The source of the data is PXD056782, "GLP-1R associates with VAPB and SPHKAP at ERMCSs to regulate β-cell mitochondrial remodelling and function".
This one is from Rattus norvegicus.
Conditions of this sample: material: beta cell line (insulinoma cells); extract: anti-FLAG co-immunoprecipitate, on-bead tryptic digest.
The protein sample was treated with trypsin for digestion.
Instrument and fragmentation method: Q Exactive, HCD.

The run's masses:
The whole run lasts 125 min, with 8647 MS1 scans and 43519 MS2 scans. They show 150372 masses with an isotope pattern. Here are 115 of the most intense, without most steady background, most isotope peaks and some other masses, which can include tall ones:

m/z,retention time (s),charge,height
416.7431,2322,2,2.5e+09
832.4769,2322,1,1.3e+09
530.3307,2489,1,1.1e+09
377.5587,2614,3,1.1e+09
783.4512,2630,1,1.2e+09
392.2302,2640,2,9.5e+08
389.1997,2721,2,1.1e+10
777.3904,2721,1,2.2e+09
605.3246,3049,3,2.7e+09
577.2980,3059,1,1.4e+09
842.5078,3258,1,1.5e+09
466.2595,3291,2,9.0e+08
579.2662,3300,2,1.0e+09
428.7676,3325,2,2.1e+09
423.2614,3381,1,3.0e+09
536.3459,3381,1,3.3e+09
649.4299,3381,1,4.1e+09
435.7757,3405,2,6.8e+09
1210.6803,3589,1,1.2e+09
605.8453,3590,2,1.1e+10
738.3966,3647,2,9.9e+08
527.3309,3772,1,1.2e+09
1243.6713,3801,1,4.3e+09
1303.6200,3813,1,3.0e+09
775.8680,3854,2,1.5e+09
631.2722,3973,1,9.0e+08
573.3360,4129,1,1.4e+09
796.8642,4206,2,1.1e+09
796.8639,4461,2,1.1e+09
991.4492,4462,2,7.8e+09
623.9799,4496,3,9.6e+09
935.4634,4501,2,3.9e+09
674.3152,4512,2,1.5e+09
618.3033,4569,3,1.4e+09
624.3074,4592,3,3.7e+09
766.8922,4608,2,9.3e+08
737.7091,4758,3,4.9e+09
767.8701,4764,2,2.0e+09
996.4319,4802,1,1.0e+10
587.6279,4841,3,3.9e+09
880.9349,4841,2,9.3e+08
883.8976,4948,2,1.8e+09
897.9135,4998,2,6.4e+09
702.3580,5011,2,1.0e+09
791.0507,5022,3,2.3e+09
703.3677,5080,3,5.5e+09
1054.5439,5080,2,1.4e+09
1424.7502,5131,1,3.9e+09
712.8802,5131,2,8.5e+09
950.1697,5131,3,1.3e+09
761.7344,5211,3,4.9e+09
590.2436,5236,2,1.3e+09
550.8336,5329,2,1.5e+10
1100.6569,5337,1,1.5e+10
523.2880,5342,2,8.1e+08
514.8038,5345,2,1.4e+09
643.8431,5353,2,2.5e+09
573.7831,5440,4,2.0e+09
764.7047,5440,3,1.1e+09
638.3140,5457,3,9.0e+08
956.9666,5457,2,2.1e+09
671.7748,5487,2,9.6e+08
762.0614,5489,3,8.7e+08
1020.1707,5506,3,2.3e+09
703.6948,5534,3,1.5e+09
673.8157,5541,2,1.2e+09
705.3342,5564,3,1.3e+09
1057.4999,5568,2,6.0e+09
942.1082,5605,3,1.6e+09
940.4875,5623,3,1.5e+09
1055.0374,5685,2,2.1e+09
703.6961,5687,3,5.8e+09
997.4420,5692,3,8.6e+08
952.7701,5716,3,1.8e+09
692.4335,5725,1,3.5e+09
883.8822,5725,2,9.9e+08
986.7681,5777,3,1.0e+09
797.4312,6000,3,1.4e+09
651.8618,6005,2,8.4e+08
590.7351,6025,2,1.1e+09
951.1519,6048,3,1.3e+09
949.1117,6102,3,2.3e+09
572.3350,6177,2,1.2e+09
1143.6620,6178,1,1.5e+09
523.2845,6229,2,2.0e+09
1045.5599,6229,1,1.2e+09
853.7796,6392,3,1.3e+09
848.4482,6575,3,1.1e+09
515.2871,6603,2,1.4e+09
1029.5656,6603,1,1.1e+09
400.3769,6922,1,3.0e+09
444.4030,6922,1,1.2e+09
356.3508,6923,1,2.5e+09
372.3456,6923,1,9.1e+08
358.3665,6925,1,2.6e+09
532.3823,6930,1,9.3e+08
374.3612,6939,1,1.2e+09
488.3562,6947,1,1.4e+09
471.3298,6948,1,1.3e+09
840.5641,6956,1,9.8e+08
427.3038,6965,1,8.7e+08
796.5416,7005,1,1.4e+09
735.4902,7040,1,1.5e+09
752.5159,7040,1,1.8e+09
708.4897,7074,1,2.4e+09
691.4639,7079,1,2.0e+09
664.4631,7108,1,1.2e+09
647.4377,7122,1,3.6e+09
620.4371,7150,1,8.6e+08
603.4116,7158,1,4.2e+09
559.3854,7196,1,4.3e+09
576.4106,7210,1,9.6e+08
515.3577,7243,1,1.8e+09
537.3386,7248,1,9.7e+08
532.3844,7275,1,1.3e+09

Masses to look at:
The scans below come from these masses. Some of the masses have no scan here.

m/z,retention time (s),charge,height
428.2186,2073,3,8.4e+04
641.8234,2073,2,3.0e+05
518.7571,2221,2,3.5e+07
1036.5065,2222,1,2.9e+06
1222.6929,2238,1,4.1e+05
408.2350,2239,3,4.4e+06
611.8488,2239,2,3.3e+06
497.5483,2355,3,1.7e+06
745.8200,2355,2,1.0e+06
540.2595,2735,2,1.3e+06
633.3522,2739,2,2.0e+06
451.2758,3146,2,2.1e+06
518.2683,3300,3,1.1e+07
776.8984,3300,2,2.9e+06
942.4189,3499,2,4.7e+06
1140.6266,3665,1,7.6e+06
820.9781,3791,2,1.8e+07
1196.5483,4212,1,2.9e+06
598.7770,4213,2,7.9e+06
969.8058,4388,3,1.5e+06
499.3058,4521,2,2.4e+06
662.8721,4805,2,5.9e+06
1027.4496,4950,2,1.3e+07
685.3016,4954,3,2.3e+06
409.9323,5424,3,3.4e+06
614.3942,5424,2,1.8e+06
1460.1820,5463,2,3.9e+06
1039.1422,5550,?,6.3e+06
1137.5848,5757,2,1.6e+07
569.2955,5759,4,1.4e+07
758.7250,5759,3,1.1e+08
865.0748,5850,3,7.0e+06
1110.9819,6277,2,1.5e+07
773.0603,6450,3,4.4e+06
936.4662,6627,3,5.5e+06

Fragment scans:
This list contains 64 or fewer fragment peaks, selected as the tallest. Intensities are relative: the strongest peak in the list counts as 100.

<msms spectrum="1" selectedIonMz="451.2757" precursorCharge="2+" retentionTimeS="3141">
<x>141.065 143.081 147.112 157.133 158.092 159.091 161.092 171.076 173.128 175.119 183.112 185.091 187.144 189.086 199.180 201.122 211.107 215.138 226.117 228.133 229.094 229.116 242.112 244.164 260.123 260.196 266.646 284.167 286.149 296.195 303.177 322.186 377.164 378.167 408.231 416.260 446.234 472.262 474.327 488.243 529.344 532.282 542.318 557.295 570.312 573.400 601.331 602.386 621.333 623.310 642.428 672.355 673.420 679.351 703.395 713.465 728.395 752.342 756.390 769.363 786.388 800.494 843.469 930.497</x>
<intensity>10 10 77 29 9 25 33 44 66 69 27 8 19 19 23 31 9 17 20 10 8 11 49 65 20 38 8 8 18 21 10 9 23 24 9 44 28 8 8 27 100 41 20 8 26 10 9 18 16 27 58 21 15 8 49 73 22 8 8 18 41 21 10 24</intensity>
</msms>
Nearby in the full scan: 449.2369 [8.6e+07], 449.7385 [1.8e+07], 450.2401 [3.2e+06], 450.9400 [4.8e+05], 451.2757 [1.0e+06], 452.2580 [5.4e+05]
Peak identities: 175.119 [y1] | 303.177 [y2] | 416.260 [y3] | 529.344 [y4] | 642.428 [y5] | 713.465 [y6] | 800.494 [y7] | 189.086 [b2] | 260.123 [b3] | 158.092 [y1-NH3] | 286.149 [y2-NH3] | 171.076 [b2-H2O] | 242.112 [b3-H2O] | 161.092 [a2]
First choice: TSAIIIQR [99%]

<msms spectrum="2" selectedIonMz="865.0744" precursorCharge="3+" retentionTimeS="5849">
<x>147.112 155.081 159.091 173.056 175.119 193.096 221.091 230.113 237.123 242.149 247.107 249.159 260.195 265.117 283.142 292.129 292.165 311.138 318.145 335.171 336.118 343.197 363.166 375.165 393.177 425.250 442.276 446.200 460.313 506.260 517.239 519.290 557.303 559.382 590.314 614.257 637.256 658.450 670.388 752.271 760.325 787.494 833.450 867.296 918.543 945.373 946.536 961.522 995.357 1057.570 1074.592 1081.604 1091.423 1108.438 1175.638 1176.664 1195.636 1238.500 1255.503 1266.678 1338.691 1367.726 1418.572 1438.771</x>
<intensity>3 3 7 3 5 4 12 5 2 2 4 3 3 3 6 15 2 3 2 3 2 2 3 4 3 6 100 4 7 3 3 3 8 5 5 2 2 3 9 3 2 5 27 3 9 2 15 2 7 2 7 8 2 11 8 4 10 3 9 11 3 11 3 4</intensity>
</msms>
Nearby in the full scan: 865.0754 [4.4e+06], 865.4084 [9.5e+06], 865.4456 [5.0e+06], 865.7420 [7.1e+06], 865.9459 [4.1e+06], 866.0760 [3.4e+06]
Peak identities: 175.119 [y1] | 442.276 [y4] | 557.303 [y5] | 670.388 [y6] | 833.450 [y7] | 946.536 [y8] | 1074.592 [y9] | 1175.638 [y10] | 1338.691 [y11] | 292.165 [b2] | 752.271 [b6] | 867.296 [b7] | 995.357 [b8] | 1108.438 [b9] | 1255.503 [b10] | 1418.572 [b11] | 425.250 [y4-NH3] | 1057.570 [y9-NH3] | 1091.423 [b9-NH3] | 155.081 [PG internal] | 230.113 [TQ internal] | 237.123 [YT-CO internal] | 242.149 [QL internal] | 247.107 [YT-H2O internal] | 265.117 [YT internal] | 283.142 [FY-CO internal] | 311.138 [FY internal] | 343.197 [TQL internal] | 375.165 [YTQ-H2O internal] | 393.177 [YTQ internal] | 506.260 [YTQL internal]
First choice: YKDDDDDQLFYTQLYLDPGLR [99%]

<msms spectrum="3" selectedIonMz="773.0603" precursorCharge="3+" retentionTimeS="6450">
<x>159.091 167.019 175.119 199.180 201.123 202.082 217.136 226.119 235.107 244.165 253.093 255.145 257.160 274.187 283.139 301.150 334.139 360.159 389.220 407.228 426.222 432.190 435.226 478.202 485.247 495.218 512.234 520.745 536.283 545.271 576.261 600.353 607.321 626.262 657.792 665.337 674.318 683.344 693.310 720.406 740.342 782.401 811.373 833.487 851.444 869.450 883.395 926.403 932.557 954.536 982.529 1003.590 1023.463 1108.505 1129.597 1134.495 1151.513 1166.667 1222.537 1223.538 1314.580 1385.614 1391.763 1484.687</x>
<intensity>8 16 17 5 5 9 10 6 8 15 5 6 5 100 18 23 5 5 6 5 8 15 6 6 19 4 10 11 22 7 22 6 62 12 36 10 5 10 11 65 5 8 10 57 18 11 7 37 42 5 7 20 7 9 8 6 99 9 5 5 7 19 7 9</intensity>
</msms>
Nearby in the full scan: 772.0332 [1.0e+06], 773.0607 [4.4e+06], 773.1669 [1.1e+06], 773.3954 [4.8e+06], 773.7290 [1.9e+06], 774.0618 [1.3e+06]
Peak identities: 175.119 [y1] | 274.187 [y2] | 389.220 [y3] | 536.283 [y4] | 607.321 [y5] | 720.406 [y6] | 833.487 [y7] | 932.557 [y8] | 1003.590 [y9] | 1166.667 [y10] | 1391.763 [y12] | 202.082 [b2] | 301.150 [b3] | 432.190 [b4] | 545.271 [b5] | 674.318 [b6] | 811.373 [b7] | 926.403 [b8] | 1023.463 [b9] | 512.234 [b9²⁺] | 1151.513 [b10] | 576.261 [b10²⁺] | 1314.580 [b11] | 657.792 [b11²⁺] | 1385.614 [b12] | 693.310 [b12²⁺] | 1484.687 [b13] | 257.160 [y2-NH3] | 283.139 [b3-H2O] | 1134.495 [b10-NH3] | 226.119 [PQ internal] | 235.107 [YA internal] | 253.093 [HD internal] | 334.139 [AFD internal] | 478.202 [HDPQ internal] | 495.218 [LEHD internal]
First choice: [+43.0058]-ASVMLEHDPQYAVILAFDVR [60%]

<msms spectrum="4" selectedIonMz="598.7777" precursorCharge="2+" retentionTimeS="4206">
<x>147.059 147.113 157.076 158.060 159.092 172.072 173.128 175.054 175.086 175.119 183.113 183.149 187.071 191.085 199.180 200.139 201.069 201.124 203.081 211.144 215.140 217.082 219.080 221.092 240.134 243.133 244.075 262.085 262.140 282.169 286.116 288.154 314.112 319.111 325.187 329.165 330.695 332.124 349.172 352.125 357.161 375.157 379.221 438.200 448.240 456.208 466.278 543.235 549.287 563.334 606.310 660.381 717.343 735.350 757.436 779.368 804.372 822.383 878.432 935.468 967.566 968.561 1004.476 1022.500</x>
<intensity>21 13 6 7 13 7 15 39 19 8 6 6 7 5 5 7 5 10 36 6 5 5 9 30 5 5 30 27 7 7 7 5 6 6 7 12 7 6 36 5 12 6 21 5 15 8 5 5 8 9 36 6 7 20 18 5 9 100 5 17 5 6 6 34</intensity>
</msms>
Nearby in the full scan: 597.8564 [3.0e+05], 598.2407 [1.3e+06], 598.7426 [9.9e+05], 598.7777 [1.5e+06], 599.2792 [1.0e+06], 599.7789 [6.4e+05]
Peak identities: 147.113 [y1] | 262.140 [y2] | 349.172 [y3] | 448.240 [y4] | 549.287 [y5] | 606.310 [y6] | 735.350 [y7] | 822.383 [y8] | 935.468 [y9] | 1022.500 [y10] | 175.054 [b1] | 262.085 [b2] | 717.343 [y7-H2O] | 804.372 [y8-H2O] | 244.075 [b2-H2O] | 357.161 [b3-H2O] | 147.059 [a1] | 173.128 [SI-CO internal] | 183.113 [SI-H2O internal] | 187.071 [EG internal] | 201.124 [SI internal] | 217.082 [SE internal] | 288.154 [SIS internal]
First choice: [+43.0058]-MSISEGTVSDK [90%]

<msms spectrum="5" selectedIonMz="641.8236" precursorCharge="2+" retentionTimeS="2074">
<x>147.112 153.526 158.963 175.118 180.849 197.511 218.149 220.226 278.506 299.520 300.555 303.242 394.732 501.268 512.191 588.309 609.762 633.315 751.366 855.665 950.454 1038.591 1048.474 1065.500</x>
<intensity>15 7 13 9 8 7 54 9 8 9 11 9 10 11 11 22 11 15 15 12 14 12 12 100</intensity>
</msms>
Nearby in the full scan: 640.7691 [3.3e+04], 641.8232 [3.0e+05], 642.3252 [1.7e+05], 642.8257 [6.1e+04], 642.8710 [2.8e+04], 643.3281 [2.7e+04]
Peak identities: 147.112 [y1] | 218.149 [y2] | 501.268 [b5] | 588.309 [b6] | 751.366 [b7] | 950.454 [b9] | 1065.500 [b10] | 1048.474 [b10-NH3] | 633.315 [precursor-NH3²⁺]
First choice: RSVSASYQADAK [99%]

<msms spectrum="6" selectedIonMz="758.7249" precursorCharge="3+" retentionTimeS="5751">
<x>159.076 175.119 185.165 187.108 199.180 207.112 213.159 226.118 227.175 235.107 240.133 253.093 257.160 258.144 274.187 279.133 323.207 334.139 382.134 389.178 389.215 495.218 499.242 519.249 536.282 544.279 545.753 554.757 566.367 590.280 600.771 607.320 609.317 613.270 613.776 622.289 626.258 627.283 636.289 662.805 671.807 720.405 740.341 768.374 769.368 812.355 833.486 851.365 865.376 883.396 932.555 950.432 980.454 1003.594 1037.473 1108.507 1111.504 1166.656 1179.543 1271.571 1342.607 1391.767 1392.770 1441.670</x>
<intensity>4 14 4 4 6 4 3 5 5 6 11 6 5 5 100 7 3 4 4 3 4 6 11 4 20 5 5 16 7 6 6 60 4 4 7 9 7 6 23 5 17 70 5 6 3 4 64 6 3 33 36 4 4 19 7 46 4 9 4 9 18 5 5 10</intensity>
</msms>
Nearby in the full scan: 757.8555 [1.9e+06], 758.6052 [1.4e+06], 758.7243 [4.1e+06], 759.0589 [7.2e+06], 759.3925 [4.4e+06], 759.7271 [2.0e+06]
Peak identities: 175.119 [y1] | 274.187 [y2] | 389.215 [y3] | 536.282 [y4] | 607.320 [y5] | 720.405 [y6] | 833.486 [y7] | 932.555 [y8] | 1003.594 [y9] | 1166.656 [y10] | 1391.767 [y12] | 159.076 [b2] | 258.144 [b3] | 768.374 [b7] | 883.396 [b8] | 980.454 [b9] | 1108.507 [b10] | 554.757 [b10²⁺] | 1271.571 [b11] | 636.289 [b11²⁺] | 1342.607 [b12] | 671.807 [b12²⁺] | 1441.670 [b13] | 257.160 [y2-NH3] | 240.133 [b3-H2O] | 545.753 [b10-H2O²⁺] | 627.283 [b11-H2O²⁺] | 662.805 [b12-H2O²⁺] | 769.368 [b14-NH3²⁺] | 185.165 [VI-CO internal] | 187.108 [SV internal] | 199.180 [IL-CO internal] | 207.112 [YA-CO internal] | 213.159 [VI internal] | 226.118 [PQ internal] | 227.175 [IL internal] | 235.107 [YA internal] | 253.093 [HD internal] | 334.139 [AFD internal] | 382.134 [EHD internal] | 389.178 [PQY internal] | 495.218 [LEHD internal] | 1392.770 [y12+i]
First choice: ASVMLEHDPQYAVILAFDVR [99%]

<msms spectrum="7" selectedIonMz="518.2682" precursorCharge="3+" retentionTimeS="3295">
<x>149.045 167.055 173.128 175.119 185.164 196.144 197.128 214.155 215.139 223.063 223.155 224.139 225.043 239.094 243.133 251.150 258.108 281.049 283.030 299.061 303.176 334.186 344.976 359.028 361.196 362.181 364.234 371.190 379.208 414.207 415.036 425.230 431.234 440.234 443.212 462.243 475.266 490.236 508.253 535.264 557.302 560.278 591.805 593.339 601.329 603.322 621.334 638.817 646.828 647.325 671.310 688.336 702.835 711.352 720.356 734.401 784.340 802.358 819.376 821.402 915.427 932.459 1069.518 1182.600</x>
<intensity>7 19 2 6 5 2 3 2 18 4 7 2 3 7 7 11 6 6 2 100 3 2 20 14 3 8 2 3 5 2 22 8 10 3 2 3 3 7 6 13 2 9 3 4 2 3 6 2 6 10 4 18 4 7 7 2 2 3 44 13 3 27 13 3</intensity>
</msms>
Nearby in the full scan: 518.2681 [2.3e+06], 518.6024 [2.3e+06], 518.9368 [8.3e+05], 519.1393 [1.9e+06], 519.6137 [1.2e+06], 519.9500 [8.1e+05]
Peak identities: 175.119 [y1] | 303.176 [y2] | 431.234 [y3] | 560.278 [y4] | 688.336 [y5] | 819.376 [y6] | 932.459 [y7] | 1069.518 [y8] | 535.264 [y8²⁺] | 1182.600 [y9] | 591.805 [y9²⁺] | 720.356 [y11²⁺] | 243.133 [b2] | 371.190 [b3] | 621.334 [b5] | 414.207 [y3-NH3] | 671.310 [y5-NH3] | 915.427 [y7-NH3] | 646.828 [y10-H2O²⁺] | 647.325 [y10-NH3²⁺] | 711.352 [y11-H2O²⁺] | 603.322 [b5-H2O] | 215.139 [a2] | 593.339 [a5] | 223.155 [LH-CO internal] | 251.150 [LH internal] | 258.108 [EQ internal] | 364.234 [LHI internal] | 379.208 [QLH internal] | 508.253 [EQLH internal]
First choice: LEQLHIMQEQQR [99%]

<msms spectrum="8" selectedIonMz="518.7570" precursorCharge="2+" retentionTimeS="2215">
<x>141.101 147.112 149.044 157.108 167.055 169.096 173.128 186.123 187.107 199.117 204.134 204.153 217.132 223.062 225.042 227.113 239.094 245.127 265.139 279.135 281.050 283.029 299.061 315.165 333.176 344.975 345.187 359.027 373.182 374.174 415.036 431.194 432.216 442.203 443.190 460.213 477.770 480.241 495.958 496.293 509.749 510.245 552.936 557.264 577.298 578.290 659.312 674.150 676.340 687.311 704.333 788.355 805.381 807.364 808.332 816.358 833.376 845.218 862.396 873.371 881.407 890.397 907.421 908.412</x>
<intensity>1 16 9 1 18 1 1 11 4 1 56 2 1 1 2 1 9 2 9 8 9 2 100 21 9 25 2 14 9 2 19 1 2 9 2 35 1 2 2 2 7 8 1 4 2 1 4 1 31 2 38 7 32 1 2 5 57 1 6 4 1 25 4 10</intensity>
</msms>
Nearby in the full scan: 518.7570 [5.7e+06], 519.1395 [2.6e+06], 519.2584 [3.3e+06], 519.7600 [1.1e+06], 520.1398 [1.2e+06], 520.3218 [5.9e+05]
Peak identities: 147.112 [y1] | 204.134 [y2] | 333.176 [y3] | 480.241 [y4] | 577.298 [y5] | 373.182 [b3] | 460.213 [b4] | 557.264 [b5] | 279.135 [b5²⁺] | 704.333 [b6] | 833.376 [b7] | 890.397 [b8] | 186.123 [y2-H2O] | 187.107 [y2-NH3] | 315.165 [y3-H2O] | 862.396 [y8-H2O] | 227.113 [b2-NH3] | 442.203 [b4-H2O] | 443.190 [b4-NH3] | 687.311 [b6-NH3] | 873.371 [b8-NH3] | 345.187 [a3] | 432.216 [a4] | 676.340 [a6] | 805.381 [a7] | 509.749 [precursor-H2O²⁺] | 510.245 [precursor-NH3²⁺] | 217.132 [PF-CO internal] | 245.127 [PF internal] | 431.194 [PFEG internal]
First choice: RSESPFEGK [99%]

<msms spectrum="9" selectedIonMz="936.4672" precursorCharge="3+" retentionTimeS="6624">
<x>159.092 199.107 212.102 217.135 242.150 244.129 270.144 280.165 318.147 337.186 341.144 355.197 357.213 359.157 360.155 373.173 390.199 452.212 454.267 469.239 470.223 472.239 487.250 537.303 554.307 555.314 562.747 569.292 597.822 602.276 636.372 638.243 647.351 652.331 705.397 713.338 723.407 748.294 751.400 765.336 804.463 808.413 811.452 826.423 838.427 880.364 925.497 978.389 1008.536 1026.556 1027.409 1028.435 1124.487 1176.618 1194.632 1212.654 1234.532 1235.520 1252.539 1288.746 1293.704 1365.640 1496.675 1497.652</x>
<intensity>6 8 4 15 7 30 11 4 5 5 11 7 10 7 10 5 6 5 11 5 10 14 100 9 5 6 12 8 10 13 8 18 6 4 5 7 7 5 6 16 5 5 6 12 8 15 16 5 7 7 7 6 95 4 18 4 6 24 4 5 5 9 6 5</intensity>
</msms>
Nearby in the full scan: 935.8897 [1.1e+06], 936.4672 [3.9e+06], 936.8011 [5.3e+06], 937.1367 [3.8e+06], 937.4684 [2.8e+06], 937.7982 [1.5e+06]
Peak identities: 390.199 [y3] | 487.250 [y4] | 602.276 [y5] | 765.336 [y6] | 880.364 [y7] | 1124.487 [y9] | 562.747 [y9²⁺] | 1252.539 [y10] | 1365.640 [y11] | 1496.675 [y12] | 244.129 [b3] | 357.213 [b4] | 472.239 [b5] | 569.292 [b6] | 713.338 [b8] | 826.423 [b9] | 925.497 [b10] | 1026.556 [b11] | 1212.654 [b13] | 373.173 [y3-NH3] | 469.239 [y4-H2O] | 470.223 [y4-NH3] | 1234.532 [y10-H2O] | 1235.520 [y10-NH3] | 808.413 [b9-H2O] | 1008.536 [b11-H2O] | 1194.632 [b13-H2O] | 1293.704 [b14-H2O] | 212.102 [PN internal] | 242.150 [LQ internal] | 318.147 [SVM internal] | 341.144 [PNE internal] | 355.197 [PGSI internal] | 360.155 [PFD internal] | 454.267 [PGSIV internal] | 555.314 [PGSIVT internal] | 638.243 [PFDYD internal]
First choice: SGVIDPGSIVTVSVMLQPFDYDPNEK [99%]

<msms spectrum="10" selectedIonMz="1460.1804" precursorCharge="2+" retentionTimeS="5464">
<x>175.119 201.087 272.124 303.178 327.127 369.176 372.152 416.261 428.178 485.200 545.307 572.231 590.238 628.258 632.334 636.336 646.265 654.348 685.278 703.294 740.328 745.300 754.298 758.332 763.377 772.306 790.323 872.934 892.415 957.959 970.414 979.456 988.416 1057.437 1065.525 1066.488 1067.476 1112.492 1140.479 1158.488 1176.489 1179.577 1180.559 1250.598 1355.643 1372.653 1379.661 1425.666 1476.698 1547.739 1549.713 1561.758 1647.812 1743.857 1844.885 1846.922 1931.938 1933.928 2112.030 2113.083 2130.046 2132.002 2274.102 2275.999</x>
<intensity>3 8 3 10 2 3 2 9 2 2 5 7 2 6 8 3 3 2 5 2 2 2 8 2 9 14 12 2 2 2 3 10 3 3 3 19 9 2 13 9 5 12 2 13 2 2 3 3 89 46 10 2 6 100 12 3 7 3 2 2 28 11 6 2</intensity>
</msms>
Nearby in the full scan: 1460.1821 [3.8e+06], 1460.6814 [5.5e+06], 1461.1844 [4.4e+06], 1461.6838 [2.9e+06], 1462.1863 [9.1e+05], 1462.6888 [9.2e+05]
Peak identities: 175.119 [y1] | 303.178 [y3] | 416.261 [y4] | 545.307 [y5] | 632.334 [y6] | 763.377 [y7] | 892.415 [y8] | 979.456 [y9] | 1066.488 [y10] | 1179.577 [y11] | 1250.598 [y12] | 1379.661 [y13] | 1476.698 [y14] | 1547.739 [y15] | 1743.857 [y17] | 1844.885 [y18] | 1931.938 [y19] | 2130.046 [y21] | 1065.525 [y21²⁺] | 2274.102 [y23] | 201.087 [b2] | 272.124 [b3] | 646.265 [b7] | 703.294 [b8] | 790.323 [b9] | 988.416 [b11] | 1176.489 [b13] | 957.959 [y19-NH3²⁺] | 2112.030 [y21-H2O] | 628.258 [b7-H2O] | 685.278 [b8-H2O] | 772.306 [b9-H2O] | 970.414 [b11-H2O] | 1057.437 [b12-H2O] | 1158.488 [b13-H2O] | 1425.666 [b16-H2O] | 369.176 [APEA internal]
First choice: AEAESGTGSPTSTPVAPEALSSEMSELGAR [99%]

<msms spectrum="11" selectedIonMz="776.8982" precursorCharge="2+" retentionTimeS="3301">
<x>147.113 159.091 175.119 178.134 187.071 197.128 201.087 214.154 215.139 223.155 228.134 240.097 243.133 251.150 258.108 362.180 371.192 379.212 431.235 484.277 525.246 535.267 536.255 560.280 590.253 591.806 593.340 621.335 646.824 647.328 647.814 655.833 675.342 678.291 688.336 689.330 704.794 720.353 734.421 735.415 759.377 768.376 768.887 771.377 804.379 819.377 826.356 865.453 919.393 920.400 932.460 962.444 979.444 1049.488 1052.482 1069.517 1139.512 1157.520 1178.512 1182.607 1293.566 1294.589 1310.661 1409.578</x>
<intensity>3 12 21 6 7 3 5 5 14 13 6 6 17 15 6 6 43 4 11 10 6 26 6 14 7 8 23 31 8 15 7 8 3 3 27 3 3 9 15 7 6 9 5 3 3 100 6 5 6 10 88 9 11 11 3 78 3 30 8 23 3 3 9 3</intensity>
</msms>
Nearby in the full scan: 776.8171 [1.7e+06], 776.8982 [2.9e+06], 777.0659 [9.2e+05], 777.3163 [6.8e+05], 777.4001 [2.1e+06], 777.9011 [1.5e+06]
The same neutral mass as scan 7, at another charge and at about the same time. Shared peaks include scan 7's y5, y6, y7, y8, y8²⁺, y9, y9²⁺ and y11²⁺.
Peak identities: 175.119 [y1] | 431.235 [y3] | 560.280 [y4] | 688.336 [y5] | 819.377 [y6] | 932.460 [y7] | 1069.517 [y8] | 535.267 [y8²⁺] | 1182.607 [y9] | 591.806 [y9²⁺] | 1310.661 [y10] | 655.833 [y10²⁺] | 720.353 [y11²⁺] | 243.133 [b2] | 371.192 [b3] | 484.277 [b4] | 621.335 [b5] | 734.421 [b6] | 865.453 [b7] | 1052.482 [y8-NH3] | 646.824 [y10-H2O²⁺] | 647.328 [y10-NH3²⁺] | 215.139 [a2] | 593.340 [a5] | 768.376 [precursor-NH3²⁺] | 223.155 [LH-CO internal] | 240.097 [EQ-H2O internal] | 251.150 [LH internal] | 258.108 [EQ internal]
First choice: LEQLHIMQEQQR [99%]

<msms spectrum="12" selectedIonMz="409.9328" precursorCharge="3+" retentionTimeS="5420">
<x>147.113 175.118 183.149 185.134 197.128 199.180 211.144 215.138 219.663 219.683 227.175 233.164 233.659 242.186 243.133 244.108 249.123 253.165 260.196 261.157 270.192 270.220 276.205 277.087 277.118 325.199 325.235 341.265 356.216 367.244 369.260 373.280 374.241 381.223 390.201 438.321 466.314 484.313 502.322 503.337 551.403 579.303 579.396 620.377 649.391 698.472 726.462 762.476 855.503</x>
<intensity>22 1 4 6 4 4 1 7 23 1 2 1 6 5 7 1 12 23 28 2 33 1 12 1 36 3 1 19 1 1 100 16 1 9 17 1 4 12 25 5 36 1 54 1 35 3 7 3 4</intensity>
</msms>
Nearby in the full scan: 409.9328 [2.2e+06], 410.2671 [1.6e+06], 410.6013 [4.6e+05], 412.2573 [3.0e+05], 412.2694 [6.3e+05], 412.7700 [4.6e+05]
Peak identities: 147.113 [y1] | 260.196 [y2] | 373.280 [y3] | 502.322 [y4] | 649.391 [y5] | 325.199 [y5²⁺] | 762.476 [y6] | 270.192 [b2] | 369.260 [b3] | 185.134 [b3²⁺] | 466.314 [b4] | 233.659 [b4²⁺] | 579.396 [b5] | 726.462 [b6] | 855.503 [b7] | 242.186 [y2-H2O] | 484.313 [y4-H2O] | 253.165 [b2-NH3] | 341.265 [a3] | 438.321 [a4] | 551.403 [a5] | 698.472 [a6] | 183.149 [PL-CO internal] | 197.128 [VP internal] | 199.180 [IL-CO internal] | 211.144 [PL internal] | 215.138 [EI-CO internal] | 227.175 [IL internal] | 233.164 [LF-CO internal] | 243.133 [EI internal] | 249.123 [FE-CO internal] | 261.157 [LF internal] | 277.118 [FE internal] | 356.216 [EIL internal] | 390.201 [LFE internal]
First choice: LRVPLFEILK [99%]

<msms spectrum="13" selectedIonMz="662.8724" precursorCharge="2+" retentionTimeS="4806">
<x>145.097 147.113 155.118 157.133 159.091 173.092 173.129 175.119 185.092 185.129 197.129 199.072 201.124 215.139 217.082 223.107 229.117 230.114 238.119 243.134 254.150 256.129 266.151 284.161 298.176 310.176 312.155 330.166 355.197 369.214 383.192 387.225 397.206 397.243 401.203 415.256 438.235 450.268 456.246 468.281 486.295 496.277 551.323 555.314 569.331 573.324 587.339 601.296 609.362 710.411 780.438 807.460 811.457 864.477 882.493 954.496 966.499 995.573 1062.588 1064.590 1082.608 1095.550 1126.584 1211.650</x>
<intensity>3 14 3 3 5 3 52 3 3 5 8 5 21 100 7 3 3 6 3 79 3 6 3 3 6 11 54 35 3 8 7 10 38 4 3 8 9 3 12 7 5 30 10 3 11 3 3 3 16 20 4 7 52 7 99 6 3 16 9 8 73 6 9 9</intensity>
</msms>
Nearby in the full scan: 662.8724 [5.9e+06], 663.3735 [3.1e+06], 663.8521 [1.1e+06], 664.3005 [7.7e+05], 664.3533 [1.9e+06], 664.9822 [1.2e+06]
Peak identities: 147.113 [y1] | 310.176 [y2] | 397.206 [y3] | 496.277 [y4] | 609.362 [y5] | 710.411 [y6] | 811.457 [y7] | 882.493 [y8] | 995.573 [y9] | 1082.608 [y10] | 1211.650 [y11] | 243.134 [b2] | 330.166 [b3] | 864.477 [y8-H2O] | 1064.590 [y10-H2O] | 312.155 [b3-H2O] | 215.139 [a2] | 145.097 [AT-CO internal] | 157.133 [IA-CO internal] | 173.092 [AT internal] | 173.129 [SI-CO internal] | 185.129 [IA internal] | 199.072 [ES-H2O internal] | 201.124 [SI internal] | 217.082 [ES internal] | 387.225 [IATT internal] | 401.203 [ESIA internal] | 415.256 [TTLV internal]
First choice: LESIATTLVSYK [99%]

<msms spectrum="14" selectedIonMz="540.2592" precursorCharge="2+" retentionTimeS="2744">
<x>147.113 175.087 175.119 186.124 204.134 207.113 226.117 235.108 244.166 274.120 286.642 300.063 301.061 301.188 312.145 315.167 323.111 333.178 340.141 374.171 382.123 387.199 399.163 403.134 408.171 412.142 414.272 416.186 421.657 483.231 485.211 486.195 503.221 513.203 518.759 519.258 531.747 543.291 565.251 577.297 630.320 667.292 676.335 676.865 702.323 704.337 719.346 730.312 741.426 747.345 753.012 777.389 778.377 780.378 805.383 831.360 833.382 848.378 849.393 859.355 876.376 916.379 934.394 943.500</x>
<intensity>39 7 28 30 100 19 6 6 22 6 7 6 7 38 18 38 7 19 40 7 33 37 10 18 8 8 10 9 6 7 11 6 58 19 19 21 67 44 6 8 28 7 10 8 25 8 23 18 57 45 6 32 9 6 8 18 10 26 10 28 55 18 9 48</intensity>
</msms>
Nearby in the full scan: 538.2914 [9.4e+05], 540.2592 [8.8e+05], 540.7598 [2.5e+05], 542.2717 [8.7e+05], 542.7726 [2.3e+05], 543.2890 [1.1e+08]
Against scan 8, this peptide measures about 43.00 Da heavier. Shared peaks include scan 8's y1, y2, y3 and y5. Moved by the same mass: that scan's b3 to 416.186, b4 to 503.221, b6 to 747.345, b7 to 876.376.
Peak identities: 147.113 [y1] | 204.134 [y2] | 333.178 [y3] | 577.297 [y5] | 416.186 [b3] | 503.221 [b4] | 747.345 [b6] | 374.171 [b6²⁺] | 876.376 [b7] | 186.124 [y2-H2O] | 315.167 [y3-H2O] | 399.163 [b3-NH3] | 485.211 [b4-H2O] | 486.195 [b4-NH3] | 730.312 [b6-NH3] | 859.355 [b7-NH3] | 916.379 [b8-NH3] | 719.346 [a6] | 531.747 [precursor-NH3²⁺]
First choice: [+43.0058]-RSESPFEGK [75%]

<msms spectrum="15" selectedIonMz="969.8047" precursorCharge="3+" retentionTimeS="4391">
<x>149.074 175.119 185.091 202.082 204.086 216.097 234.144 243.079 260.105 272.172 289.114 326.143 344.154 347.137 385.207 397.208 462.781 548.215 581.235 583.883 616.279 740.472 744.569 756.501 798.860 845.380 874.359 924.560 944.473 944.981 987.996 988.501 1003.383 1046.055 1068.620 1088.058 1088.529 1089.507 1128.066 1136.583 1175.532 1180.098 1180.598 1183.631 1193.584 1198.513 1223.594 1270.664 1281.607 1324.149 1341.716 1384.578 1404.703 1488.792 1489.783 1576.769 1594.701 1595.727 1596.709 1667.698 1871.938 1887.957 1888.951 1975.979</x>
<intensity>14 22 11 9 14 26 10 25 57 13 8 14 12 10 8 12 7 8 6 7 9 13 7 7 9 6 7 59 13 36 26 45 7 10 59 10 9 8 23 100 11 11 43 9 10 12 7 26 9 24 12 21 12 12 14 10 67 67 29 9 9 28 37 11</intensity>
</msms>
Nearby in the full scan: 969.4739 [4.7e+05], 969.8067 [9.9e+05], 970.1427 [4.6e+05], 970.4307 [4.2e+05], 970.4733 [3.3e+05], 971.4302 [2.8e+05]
Peak identities: 175.119 [y1] | 740.472 [y7] | 924.560 [y9] | 462.781 [y9²⁺] | 1068.620 [y11] | 1183.631 [y12] | 1270.664 [y13] | 1341.716 [y14] | 1488.792 [y15] | 1887.957 [y19] | 944.473 [y19²⁺] | 987.996 [y20²⁺] | 1088.058 [y22²⁺] | 1136.583 [y23²⁺] | 1180.098 [y24²⁺] | 1223.594 [y25²⁺] | 1324.149 [y27²⁺] | 260.105 [b2] | 347.137 [b3] | 548.215 [b5] | 1128.066 [y23-NH3²⁺] | 243.079 [b2-NH3] | 185.091 [SP internal] | 202.082 [SN internal] | 216.097 [QS internal] | 289.114 [SNS internal] | 385.207 [SPSI internal] | 944.981 [y19²⁺+i] | 988.501 [y20²⁺+i] | 1180.598 [y24²⁺+i] | 1489.783 [y15+i] | 1888.951 [y19+i]
First choice: MQSNSSPSISPNTSFASDGSPSPLGGLKR picked at isotope +1 [99%]

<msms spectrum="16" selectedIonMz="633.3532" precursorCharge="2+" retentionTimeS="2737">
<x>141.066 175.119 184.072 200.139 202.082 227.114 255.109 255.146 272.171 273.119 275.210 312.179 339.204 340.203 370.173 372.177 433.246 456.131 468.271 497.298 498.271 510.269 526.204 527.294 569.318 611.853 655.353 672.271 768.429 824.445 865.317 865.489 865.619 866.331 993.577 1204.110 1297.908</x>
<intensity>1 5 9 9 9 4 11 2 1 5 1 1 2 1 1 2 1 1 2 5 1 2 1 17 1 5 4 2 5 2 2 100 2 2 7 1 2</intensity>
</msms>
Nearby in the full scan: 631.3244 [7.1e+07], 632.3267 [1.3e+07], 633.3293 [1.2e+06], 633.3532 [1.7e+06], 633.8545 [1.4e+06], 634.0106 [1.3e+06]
Peak identities: 175.119 [y1] | 272.171 [y2] | 527.294 [y5] | 655.353 [y6] | 768.429 [y7] | 865.489 [y8] | 433.246 [y8²⁺] | 993.577 [y9] | 497.298 [y9²⁺] | 202.082 [b2] | 273.119 [b3] | 498.271 [b5] | 255.146 [y2-NH3] | 510.269 [y5-NH3] | 184.072 [b2-H2O] | 255.109 [b3-H2O] | 200.139 [AK internal] | 339.204 [PLQ internal]
First choice: [+43.0058]-GTAKPLQPSAPR [85%]

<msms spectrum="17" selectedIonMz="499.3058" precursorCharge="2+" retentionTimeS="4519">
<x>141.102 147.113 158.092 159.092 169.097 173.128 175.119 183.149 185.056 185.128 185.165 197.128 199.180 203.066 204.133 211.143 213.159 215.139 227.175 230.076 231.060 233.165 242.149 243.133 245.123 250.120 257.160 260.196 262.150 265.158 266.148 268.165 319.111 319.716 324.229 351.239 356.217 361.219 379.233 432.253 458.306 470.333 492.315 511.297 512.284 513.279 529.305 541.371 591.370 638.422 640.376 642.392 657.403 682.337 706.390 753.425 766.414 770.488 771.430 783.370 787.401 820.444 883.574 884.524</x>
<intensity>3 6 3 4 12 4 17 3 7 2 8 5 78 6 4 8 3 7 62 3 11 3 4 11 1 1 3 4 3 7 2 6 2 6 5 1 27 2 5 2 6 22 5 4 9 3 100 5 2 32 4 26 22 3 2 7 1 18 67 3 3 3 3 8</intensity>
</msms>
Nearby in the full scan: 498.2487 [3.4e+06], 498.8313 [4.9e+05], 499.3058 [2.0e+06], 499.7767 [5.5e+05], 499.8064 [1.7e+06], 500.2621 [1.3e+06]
Peak identities: 175.119 [y1] | 262.150 [y2] | 361.219 [y3] | 432.253 [y4] | 529.305 [y5] | 265.158 [y5²⁺] | 642.392 [y6] | 771.430 [y7] | 884.524 [y8] | 227.175 [b2] | 356.217 [b3] | 158.092 [y1-NH3] | 245.123 [y2-NH3] | 511.297 [y5-H2O] | 512.284 [y5-NH3] | 753.425 [y7-H2O] | 199.180 [a2] | 141.102 [PA-CO internal] | 169.097 [PA internal] | 183.149 [IP-CO internal] | 211.143 [IP internal] | 215.139 [LE-CO internal] | 243.133 [LE internal] | 268.165 [PAV internal]
First choice: LLEIPAVSR [99%]

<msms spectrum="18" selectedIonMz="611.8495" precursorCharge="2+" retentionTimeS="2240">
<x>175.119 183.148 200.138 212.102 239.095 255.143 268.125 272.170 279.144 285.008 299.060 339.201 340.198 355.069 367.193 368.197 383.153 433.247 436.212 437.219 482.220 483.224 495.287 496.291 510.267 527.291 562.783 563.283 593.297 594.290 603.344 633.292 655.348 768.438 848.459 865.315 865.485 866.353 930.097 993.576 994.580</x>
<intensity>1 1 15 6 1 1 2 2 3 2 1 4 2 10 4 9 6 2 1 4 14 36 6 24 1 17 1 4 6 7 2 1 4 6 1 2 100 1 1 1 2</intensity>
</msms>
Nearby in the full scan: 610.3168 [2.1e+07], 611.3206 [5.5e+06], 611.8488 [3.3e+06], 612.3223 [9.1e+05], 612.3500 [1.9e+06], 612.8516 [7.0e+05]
Against scan 16, the neutral mass is about 43.01 Da lighter. Recurring here: that scan's y1, y2, y5, y6, y7, y8, y8²⁺ and y9.
Peak identities: 175.119 [y1] | 272.170 [y2] | 527.291 [y5] | 655.348 [y6] | 768.438 [y7] | 865.485 [y8] | 433.247 [y8²⁺] | 993.576 [y9] | 255.143 [y2-NH3] | 510.267 [y5-NH3] | 848.459 [y8-NH3] | 212.102 [b3-H2O] | 340.198 [b4-H2O] | 200.138 [AK internal] | 339.201 [PLQ internal]
First choice: GTAKPLQPSAPR [99%]

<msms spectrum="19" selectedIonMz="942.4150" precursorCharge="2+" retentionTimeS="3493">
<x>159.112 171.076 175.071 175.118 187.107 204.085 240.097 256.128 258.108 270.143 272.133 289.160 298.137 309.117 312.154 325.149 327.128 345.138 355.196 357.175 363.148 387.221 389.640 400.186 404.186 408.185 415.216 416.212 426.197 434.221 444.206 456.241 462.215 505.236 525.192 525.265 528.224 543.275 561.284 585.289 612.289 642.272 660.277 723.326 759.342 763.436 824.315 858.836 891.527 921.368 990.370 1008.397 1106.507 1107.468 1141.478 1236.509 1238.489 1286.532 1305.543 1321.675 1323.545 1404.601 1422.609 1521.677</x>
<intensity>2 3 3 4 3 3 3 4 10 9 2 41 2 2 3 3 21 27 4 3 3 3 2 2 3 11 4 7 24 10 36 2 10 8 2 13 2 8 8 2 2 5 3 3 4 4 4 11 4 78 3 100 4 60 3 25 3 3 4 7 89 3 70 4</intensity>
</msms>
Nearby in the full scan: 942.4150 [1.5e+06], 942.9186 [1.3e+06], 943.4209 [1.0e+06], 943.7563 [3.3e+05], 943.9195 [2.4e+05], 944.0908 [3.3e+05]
Peak identities: 175.118 [y1] | 289.160 [y2] | 404.186 [y3] | 505.236 [y4] | 824.315 [y7] | 921.368 [y8] | 1008.397 [y9] | 1107.468 [y10] | 1236.509 [y11] | 1323.545 [y12] | 1422.609 [y13] | 1521.677 [y14] | 175.071 [b2] | 363.148 [b4] | 462.215 [b5] | 561.284 [b6] | 272.133 [y2-NH3] | 1305.543 [y12-H2O] | 1404.601 [y13-H2O] | 258.108 [b3-H2O] | 345.138 [b4-H2O] | 444.206 [b5-H2O] | 543.275 [b6-H2O] | 759.342 [b8-H2O] | 434.221 [a5] | 159.112 [SV-CO internal] | 187.107 [SV internal] | 387.221 [TSVV internal] | 415.216 [VVSE internal]
First choice: SSTSVVSEVSPSCETDNR [99%]

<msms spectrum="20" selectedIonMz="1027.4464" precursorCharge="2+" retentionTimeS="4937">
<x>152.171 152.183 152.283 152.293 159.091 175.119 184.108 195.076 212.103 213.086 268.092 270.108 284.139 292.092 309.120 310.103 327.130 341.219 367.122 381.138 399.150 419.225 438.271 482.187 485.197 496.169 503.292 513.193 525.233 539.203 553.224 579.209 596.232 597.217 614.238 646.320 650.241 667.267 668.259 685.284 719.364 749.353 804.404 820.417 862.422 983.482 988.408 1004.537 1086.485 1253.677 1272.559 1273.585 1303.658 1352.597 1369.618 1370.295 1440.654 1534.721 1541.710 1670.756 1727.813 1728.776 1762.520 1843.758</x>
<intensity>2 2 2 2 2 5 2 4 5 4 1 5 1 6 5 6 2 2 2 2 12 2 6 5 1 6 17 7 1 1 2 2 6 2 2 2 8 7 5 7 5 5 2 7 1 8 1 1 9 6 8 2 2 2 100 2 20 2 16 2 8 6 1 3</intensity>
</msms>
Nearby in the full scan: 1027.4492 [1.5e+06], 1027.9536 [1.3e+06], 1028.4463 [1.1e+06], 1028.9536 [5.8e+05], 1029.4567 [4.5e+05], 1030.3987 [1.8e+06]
Peak identities: 175.119 [y1] | 503.292 [y4] | 719.364 [y6] | 820.417 [y7] | 983.482 [y8] | 1086.485 [y9] | 1272.559 [y10] | 1369.618 [y11] | 1440.654 [y12] | 1541.710 [y13] | 1670.756 [y14] | 212.103 [b2] | 327.130 [b3] | 513.193 [b5] | 614.238 [b6] | 685.284 [b7] | 1352.597 [y11-NH3] | 195.076 [b2-NH3] | 309.120 [b3-H2O] | 310.103 [b3-NH3] | 367.122 [b4-NH3] | 496.169 [b5-NH3] | 596.232 [b6-H2O] | 597.217 [b6-NH3] | 667.267 [b7-H2O] | 668.259 [b7-NH3] | 184.108 [a2] | 485.197 [a5] | 213.086 [PD internal] | 270.108 [PDG internal] | 284.139 [PW internal] | 399.150 [PDGE internal] | 159.091 [W immonium]
First choice: NPDGETAPWCYTTDSQLR [99%]

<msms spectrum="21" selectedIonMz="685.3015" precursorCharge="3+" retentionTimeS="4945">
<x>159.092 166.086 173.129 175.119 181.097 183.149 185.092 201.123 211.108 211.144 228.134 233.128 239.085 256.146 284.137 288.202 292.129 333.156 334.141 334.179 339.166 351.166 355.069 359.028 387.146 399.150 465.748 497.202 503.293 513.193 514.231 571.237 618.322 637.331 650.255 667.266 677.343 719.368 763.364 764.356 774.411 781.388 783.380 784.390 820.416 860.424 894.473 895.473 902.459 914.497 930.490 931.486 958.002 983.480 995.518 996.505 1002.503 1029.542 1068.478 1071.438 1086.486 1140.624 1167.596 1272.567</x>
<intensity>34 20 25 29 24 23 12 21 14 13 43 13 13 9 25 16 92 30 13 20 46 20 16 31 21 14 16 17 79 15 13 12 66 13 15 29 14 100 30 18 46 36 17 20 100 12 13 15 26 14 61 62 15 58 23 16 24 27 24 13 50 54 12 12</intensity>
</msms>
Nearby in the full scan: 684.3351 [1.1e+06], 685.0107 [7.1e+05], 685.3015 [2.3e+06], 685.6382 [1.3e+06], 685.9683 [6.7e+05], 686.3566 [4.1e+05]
Same neutral mass as scan 20, in a different charge state and at about the same time. The peaks in common include that scan's b5, y1, y4, y6, y7, y8, y9 and y10.
Peak identities: 175.119 [y1] | 288.202 [y2] | 503.293 [y4] | 618.322 [y5] | 719.368 [y6] | 820.416 [y7] | 983.480 [y8] | 1086.486 [y9] | 1272.567 [y10] | 513.193 [b5] | 1068.478 [y9-H2O] | 667.266 [b7-H2O] | 387.146 [PWC internal] | 399.150 [PDGE internal] | 571.237 [PDGETA internal] | 159.092 [W immonium]
First choice: NPDGETAPWCYTTDSQLR [99%]

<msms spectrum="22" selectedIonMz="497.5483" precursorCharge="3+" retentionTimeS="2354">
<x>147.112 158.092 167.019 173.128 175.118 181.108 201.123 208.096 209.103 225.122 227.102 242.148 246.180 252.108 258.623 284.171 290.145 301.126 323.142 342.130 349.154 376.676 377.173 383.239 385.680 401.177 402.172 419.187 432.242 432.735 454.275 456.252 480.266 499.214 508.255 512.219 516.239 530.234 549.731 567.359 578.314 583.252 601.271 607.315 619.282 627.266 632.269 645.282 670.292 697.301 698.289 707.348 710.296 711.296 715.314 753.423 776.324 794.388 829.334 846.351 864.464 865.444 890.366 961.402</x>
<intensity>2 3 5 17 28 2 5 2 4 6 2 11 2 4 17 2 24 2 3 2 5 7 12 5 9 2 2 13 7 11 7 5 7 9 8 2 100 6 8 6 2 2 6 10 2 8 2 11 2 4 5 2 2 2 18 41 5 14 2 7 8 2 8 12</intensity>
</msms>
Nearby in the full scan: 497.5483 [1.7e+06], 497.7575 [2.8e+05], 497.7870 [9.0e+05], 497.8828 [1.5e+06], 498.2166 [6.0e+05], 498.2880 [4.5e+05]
Peak identities: 175.118 [y1] | 290.145 [y2] | 419.187 [y3] | 516.239 [y4] | 258.623 [y4²⁺] | 645.282 [y5] | 323.142 [y5²⁺] | 776.324 [y6] | 890.366 [y7] | 961.402 [y8] | 549.731 [y9²⁺] | 710.296 [y12²⁺] | 530.234 [b5] | 601.271 [b6] | 715.314 [b7] | 846.351 [b8] | 158.092 [y1-NH3] | 401.177 [y3-H2O] | 499.214 [y4-NH3] | 627.266 [y5-H2O] | 512.219 [b5-H2O] | 697.301 [b7-H2O] | 698.289 [b7-NH3] | 349.154 [b7-H2O²⁺] | 829.334 [b8-NH3] | 181.108 [HA-CO internal] | 209.103 [HA internal] | 227.102 [EP internal] | 301.126 [YH internal] | 342.130 [PED internal]
First choice: AGTYHANMEPEDR [99%]
Further peaks fit a co-eluting peptide: LQGEIAHVK, 2+, precursor 497.79. Ions: 147.112 [y1] | 242.148 [b2] | 246.180 [y2] | 383.239 [y3] | 454.275 [y4] | 567.359 [y5] | 753.423 [y7]

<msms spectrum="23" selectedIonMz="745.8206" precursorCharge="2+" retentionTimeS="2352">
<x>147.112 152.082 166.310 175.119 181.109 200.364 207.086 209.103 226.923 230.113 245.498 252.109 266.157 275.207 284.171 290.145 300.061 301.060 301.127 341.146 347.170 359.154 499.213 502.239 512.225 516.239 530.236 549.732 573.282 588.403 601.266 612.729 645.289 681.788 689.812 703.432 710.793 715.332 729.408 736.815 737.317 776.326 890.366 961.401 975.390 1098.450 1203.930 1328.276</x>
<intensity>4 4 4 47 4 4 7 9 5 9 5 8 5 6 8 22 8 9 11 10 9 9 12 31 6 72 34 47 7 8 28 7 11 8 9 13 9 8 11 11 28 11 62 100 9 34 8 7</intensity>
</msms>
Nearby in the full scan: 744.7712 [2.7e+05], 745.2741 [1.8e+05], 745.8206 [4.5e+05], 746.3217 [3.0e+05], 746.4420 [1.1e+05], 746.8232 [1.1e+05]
The same neutral mass as scan 22, at another charge and at about the same time. Recurring here: scan 22's y1, y2, y4, y5, y6, y7, y8 and y9²⁺.
Peak identities: 175.119 [y1] | 290.145 [y2] | 516.239 [y4] | 645.289 [y5] | 776.326 [y6] | 890.366 [y7] | 961.401 [y8] | 1098.450 [y9] | 549.732 [y9²⁺] | 681.788 [y11²⁺] | 230.113 [b3] | 530.236 [b5] | 601.266 [b6] | 975.390 [b9] | 499.213 [y4-NH3] | 512.225 [b5-H2O] | 502.239 [a5] | 736.815 [precursor-H2O²⁺] | 737.317 [precursor-NH3²⁺] | 181.109 [HA-CO internal] | 209.103 [HA internal] | 301.127 [YH internal]
First choice: AGTYHANMEPEDR [99%]

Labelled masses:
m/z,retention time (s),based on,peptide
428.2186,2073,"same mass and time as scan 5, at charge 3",RSVSASYQADAK
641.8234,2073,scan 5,RSVSASYQADAK
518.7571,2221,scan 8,RSESPFEGK
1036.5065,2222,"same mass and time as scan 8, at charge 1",RSESPFEGK
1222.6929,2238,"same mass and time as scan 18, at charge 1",GTAKPLQPSAPR
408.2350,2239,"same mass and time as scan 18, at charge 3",GTAKPLQPSAPR
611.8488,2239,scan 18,GTAKPLQPSAPR
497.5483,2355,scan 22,AGTYHANMEPEDR
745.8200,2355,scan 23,AGTYHANMEPEDR
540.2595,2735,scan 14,[+43.0058]-RSESPFEGK (uncertain)
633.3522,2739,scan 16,[+43.0058]-GTAKPLQPSAPR
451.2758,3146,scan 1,TSAIIIQR
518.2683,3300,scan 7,LEQLHIMQEQQR
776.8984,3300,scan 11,LEQLHIMQEQQR
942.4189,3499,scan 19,SSTSVVSEVSPSCETDNR
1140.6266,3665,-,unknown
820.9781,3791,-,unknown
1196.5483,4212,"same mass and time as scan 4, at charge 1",[+43.0058]-MSISEGTVSDK
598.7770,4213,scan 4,[+43.0058]-MSISEGTVSDK
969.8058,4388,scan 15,MQSNSSPSISPNTSFASDGSPSPLGGLKR picked at isotope +1
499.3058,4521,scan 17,LLEIPAVSR
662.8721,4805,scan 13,LESIATTLVSYK
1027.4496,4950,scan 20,NPDGETAPWCYTTDSQLR
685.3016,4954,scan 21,NPDGETAPWCYTTDSQLR
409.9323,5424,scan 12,LRVPLFEILK
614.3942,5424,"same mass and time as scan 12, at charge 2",LRVPLFEILK
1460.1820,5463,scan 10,AEAESGTGSPTSTPVAPEALSSEMSELGAR
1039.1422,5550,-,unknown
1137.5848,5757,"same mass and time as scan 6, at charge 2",ASVMLEHDPQYAVILAFDVR
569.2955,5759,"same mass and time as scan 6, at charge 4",ASVMLEHDPQYAVILAFDVR
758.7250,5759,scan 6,ASVMLEHDPQYAVILAFDVR
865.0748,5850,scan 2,YKDDDDDQLFYTQLYLDPGLR
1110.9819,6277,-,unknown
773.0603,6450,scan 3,[+43.0058]-ASVMLEHDPQYAVILAFDVR (uncertain)
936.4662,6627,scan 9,SGVIDPGSIVTVSVMLQPFDYDPNEK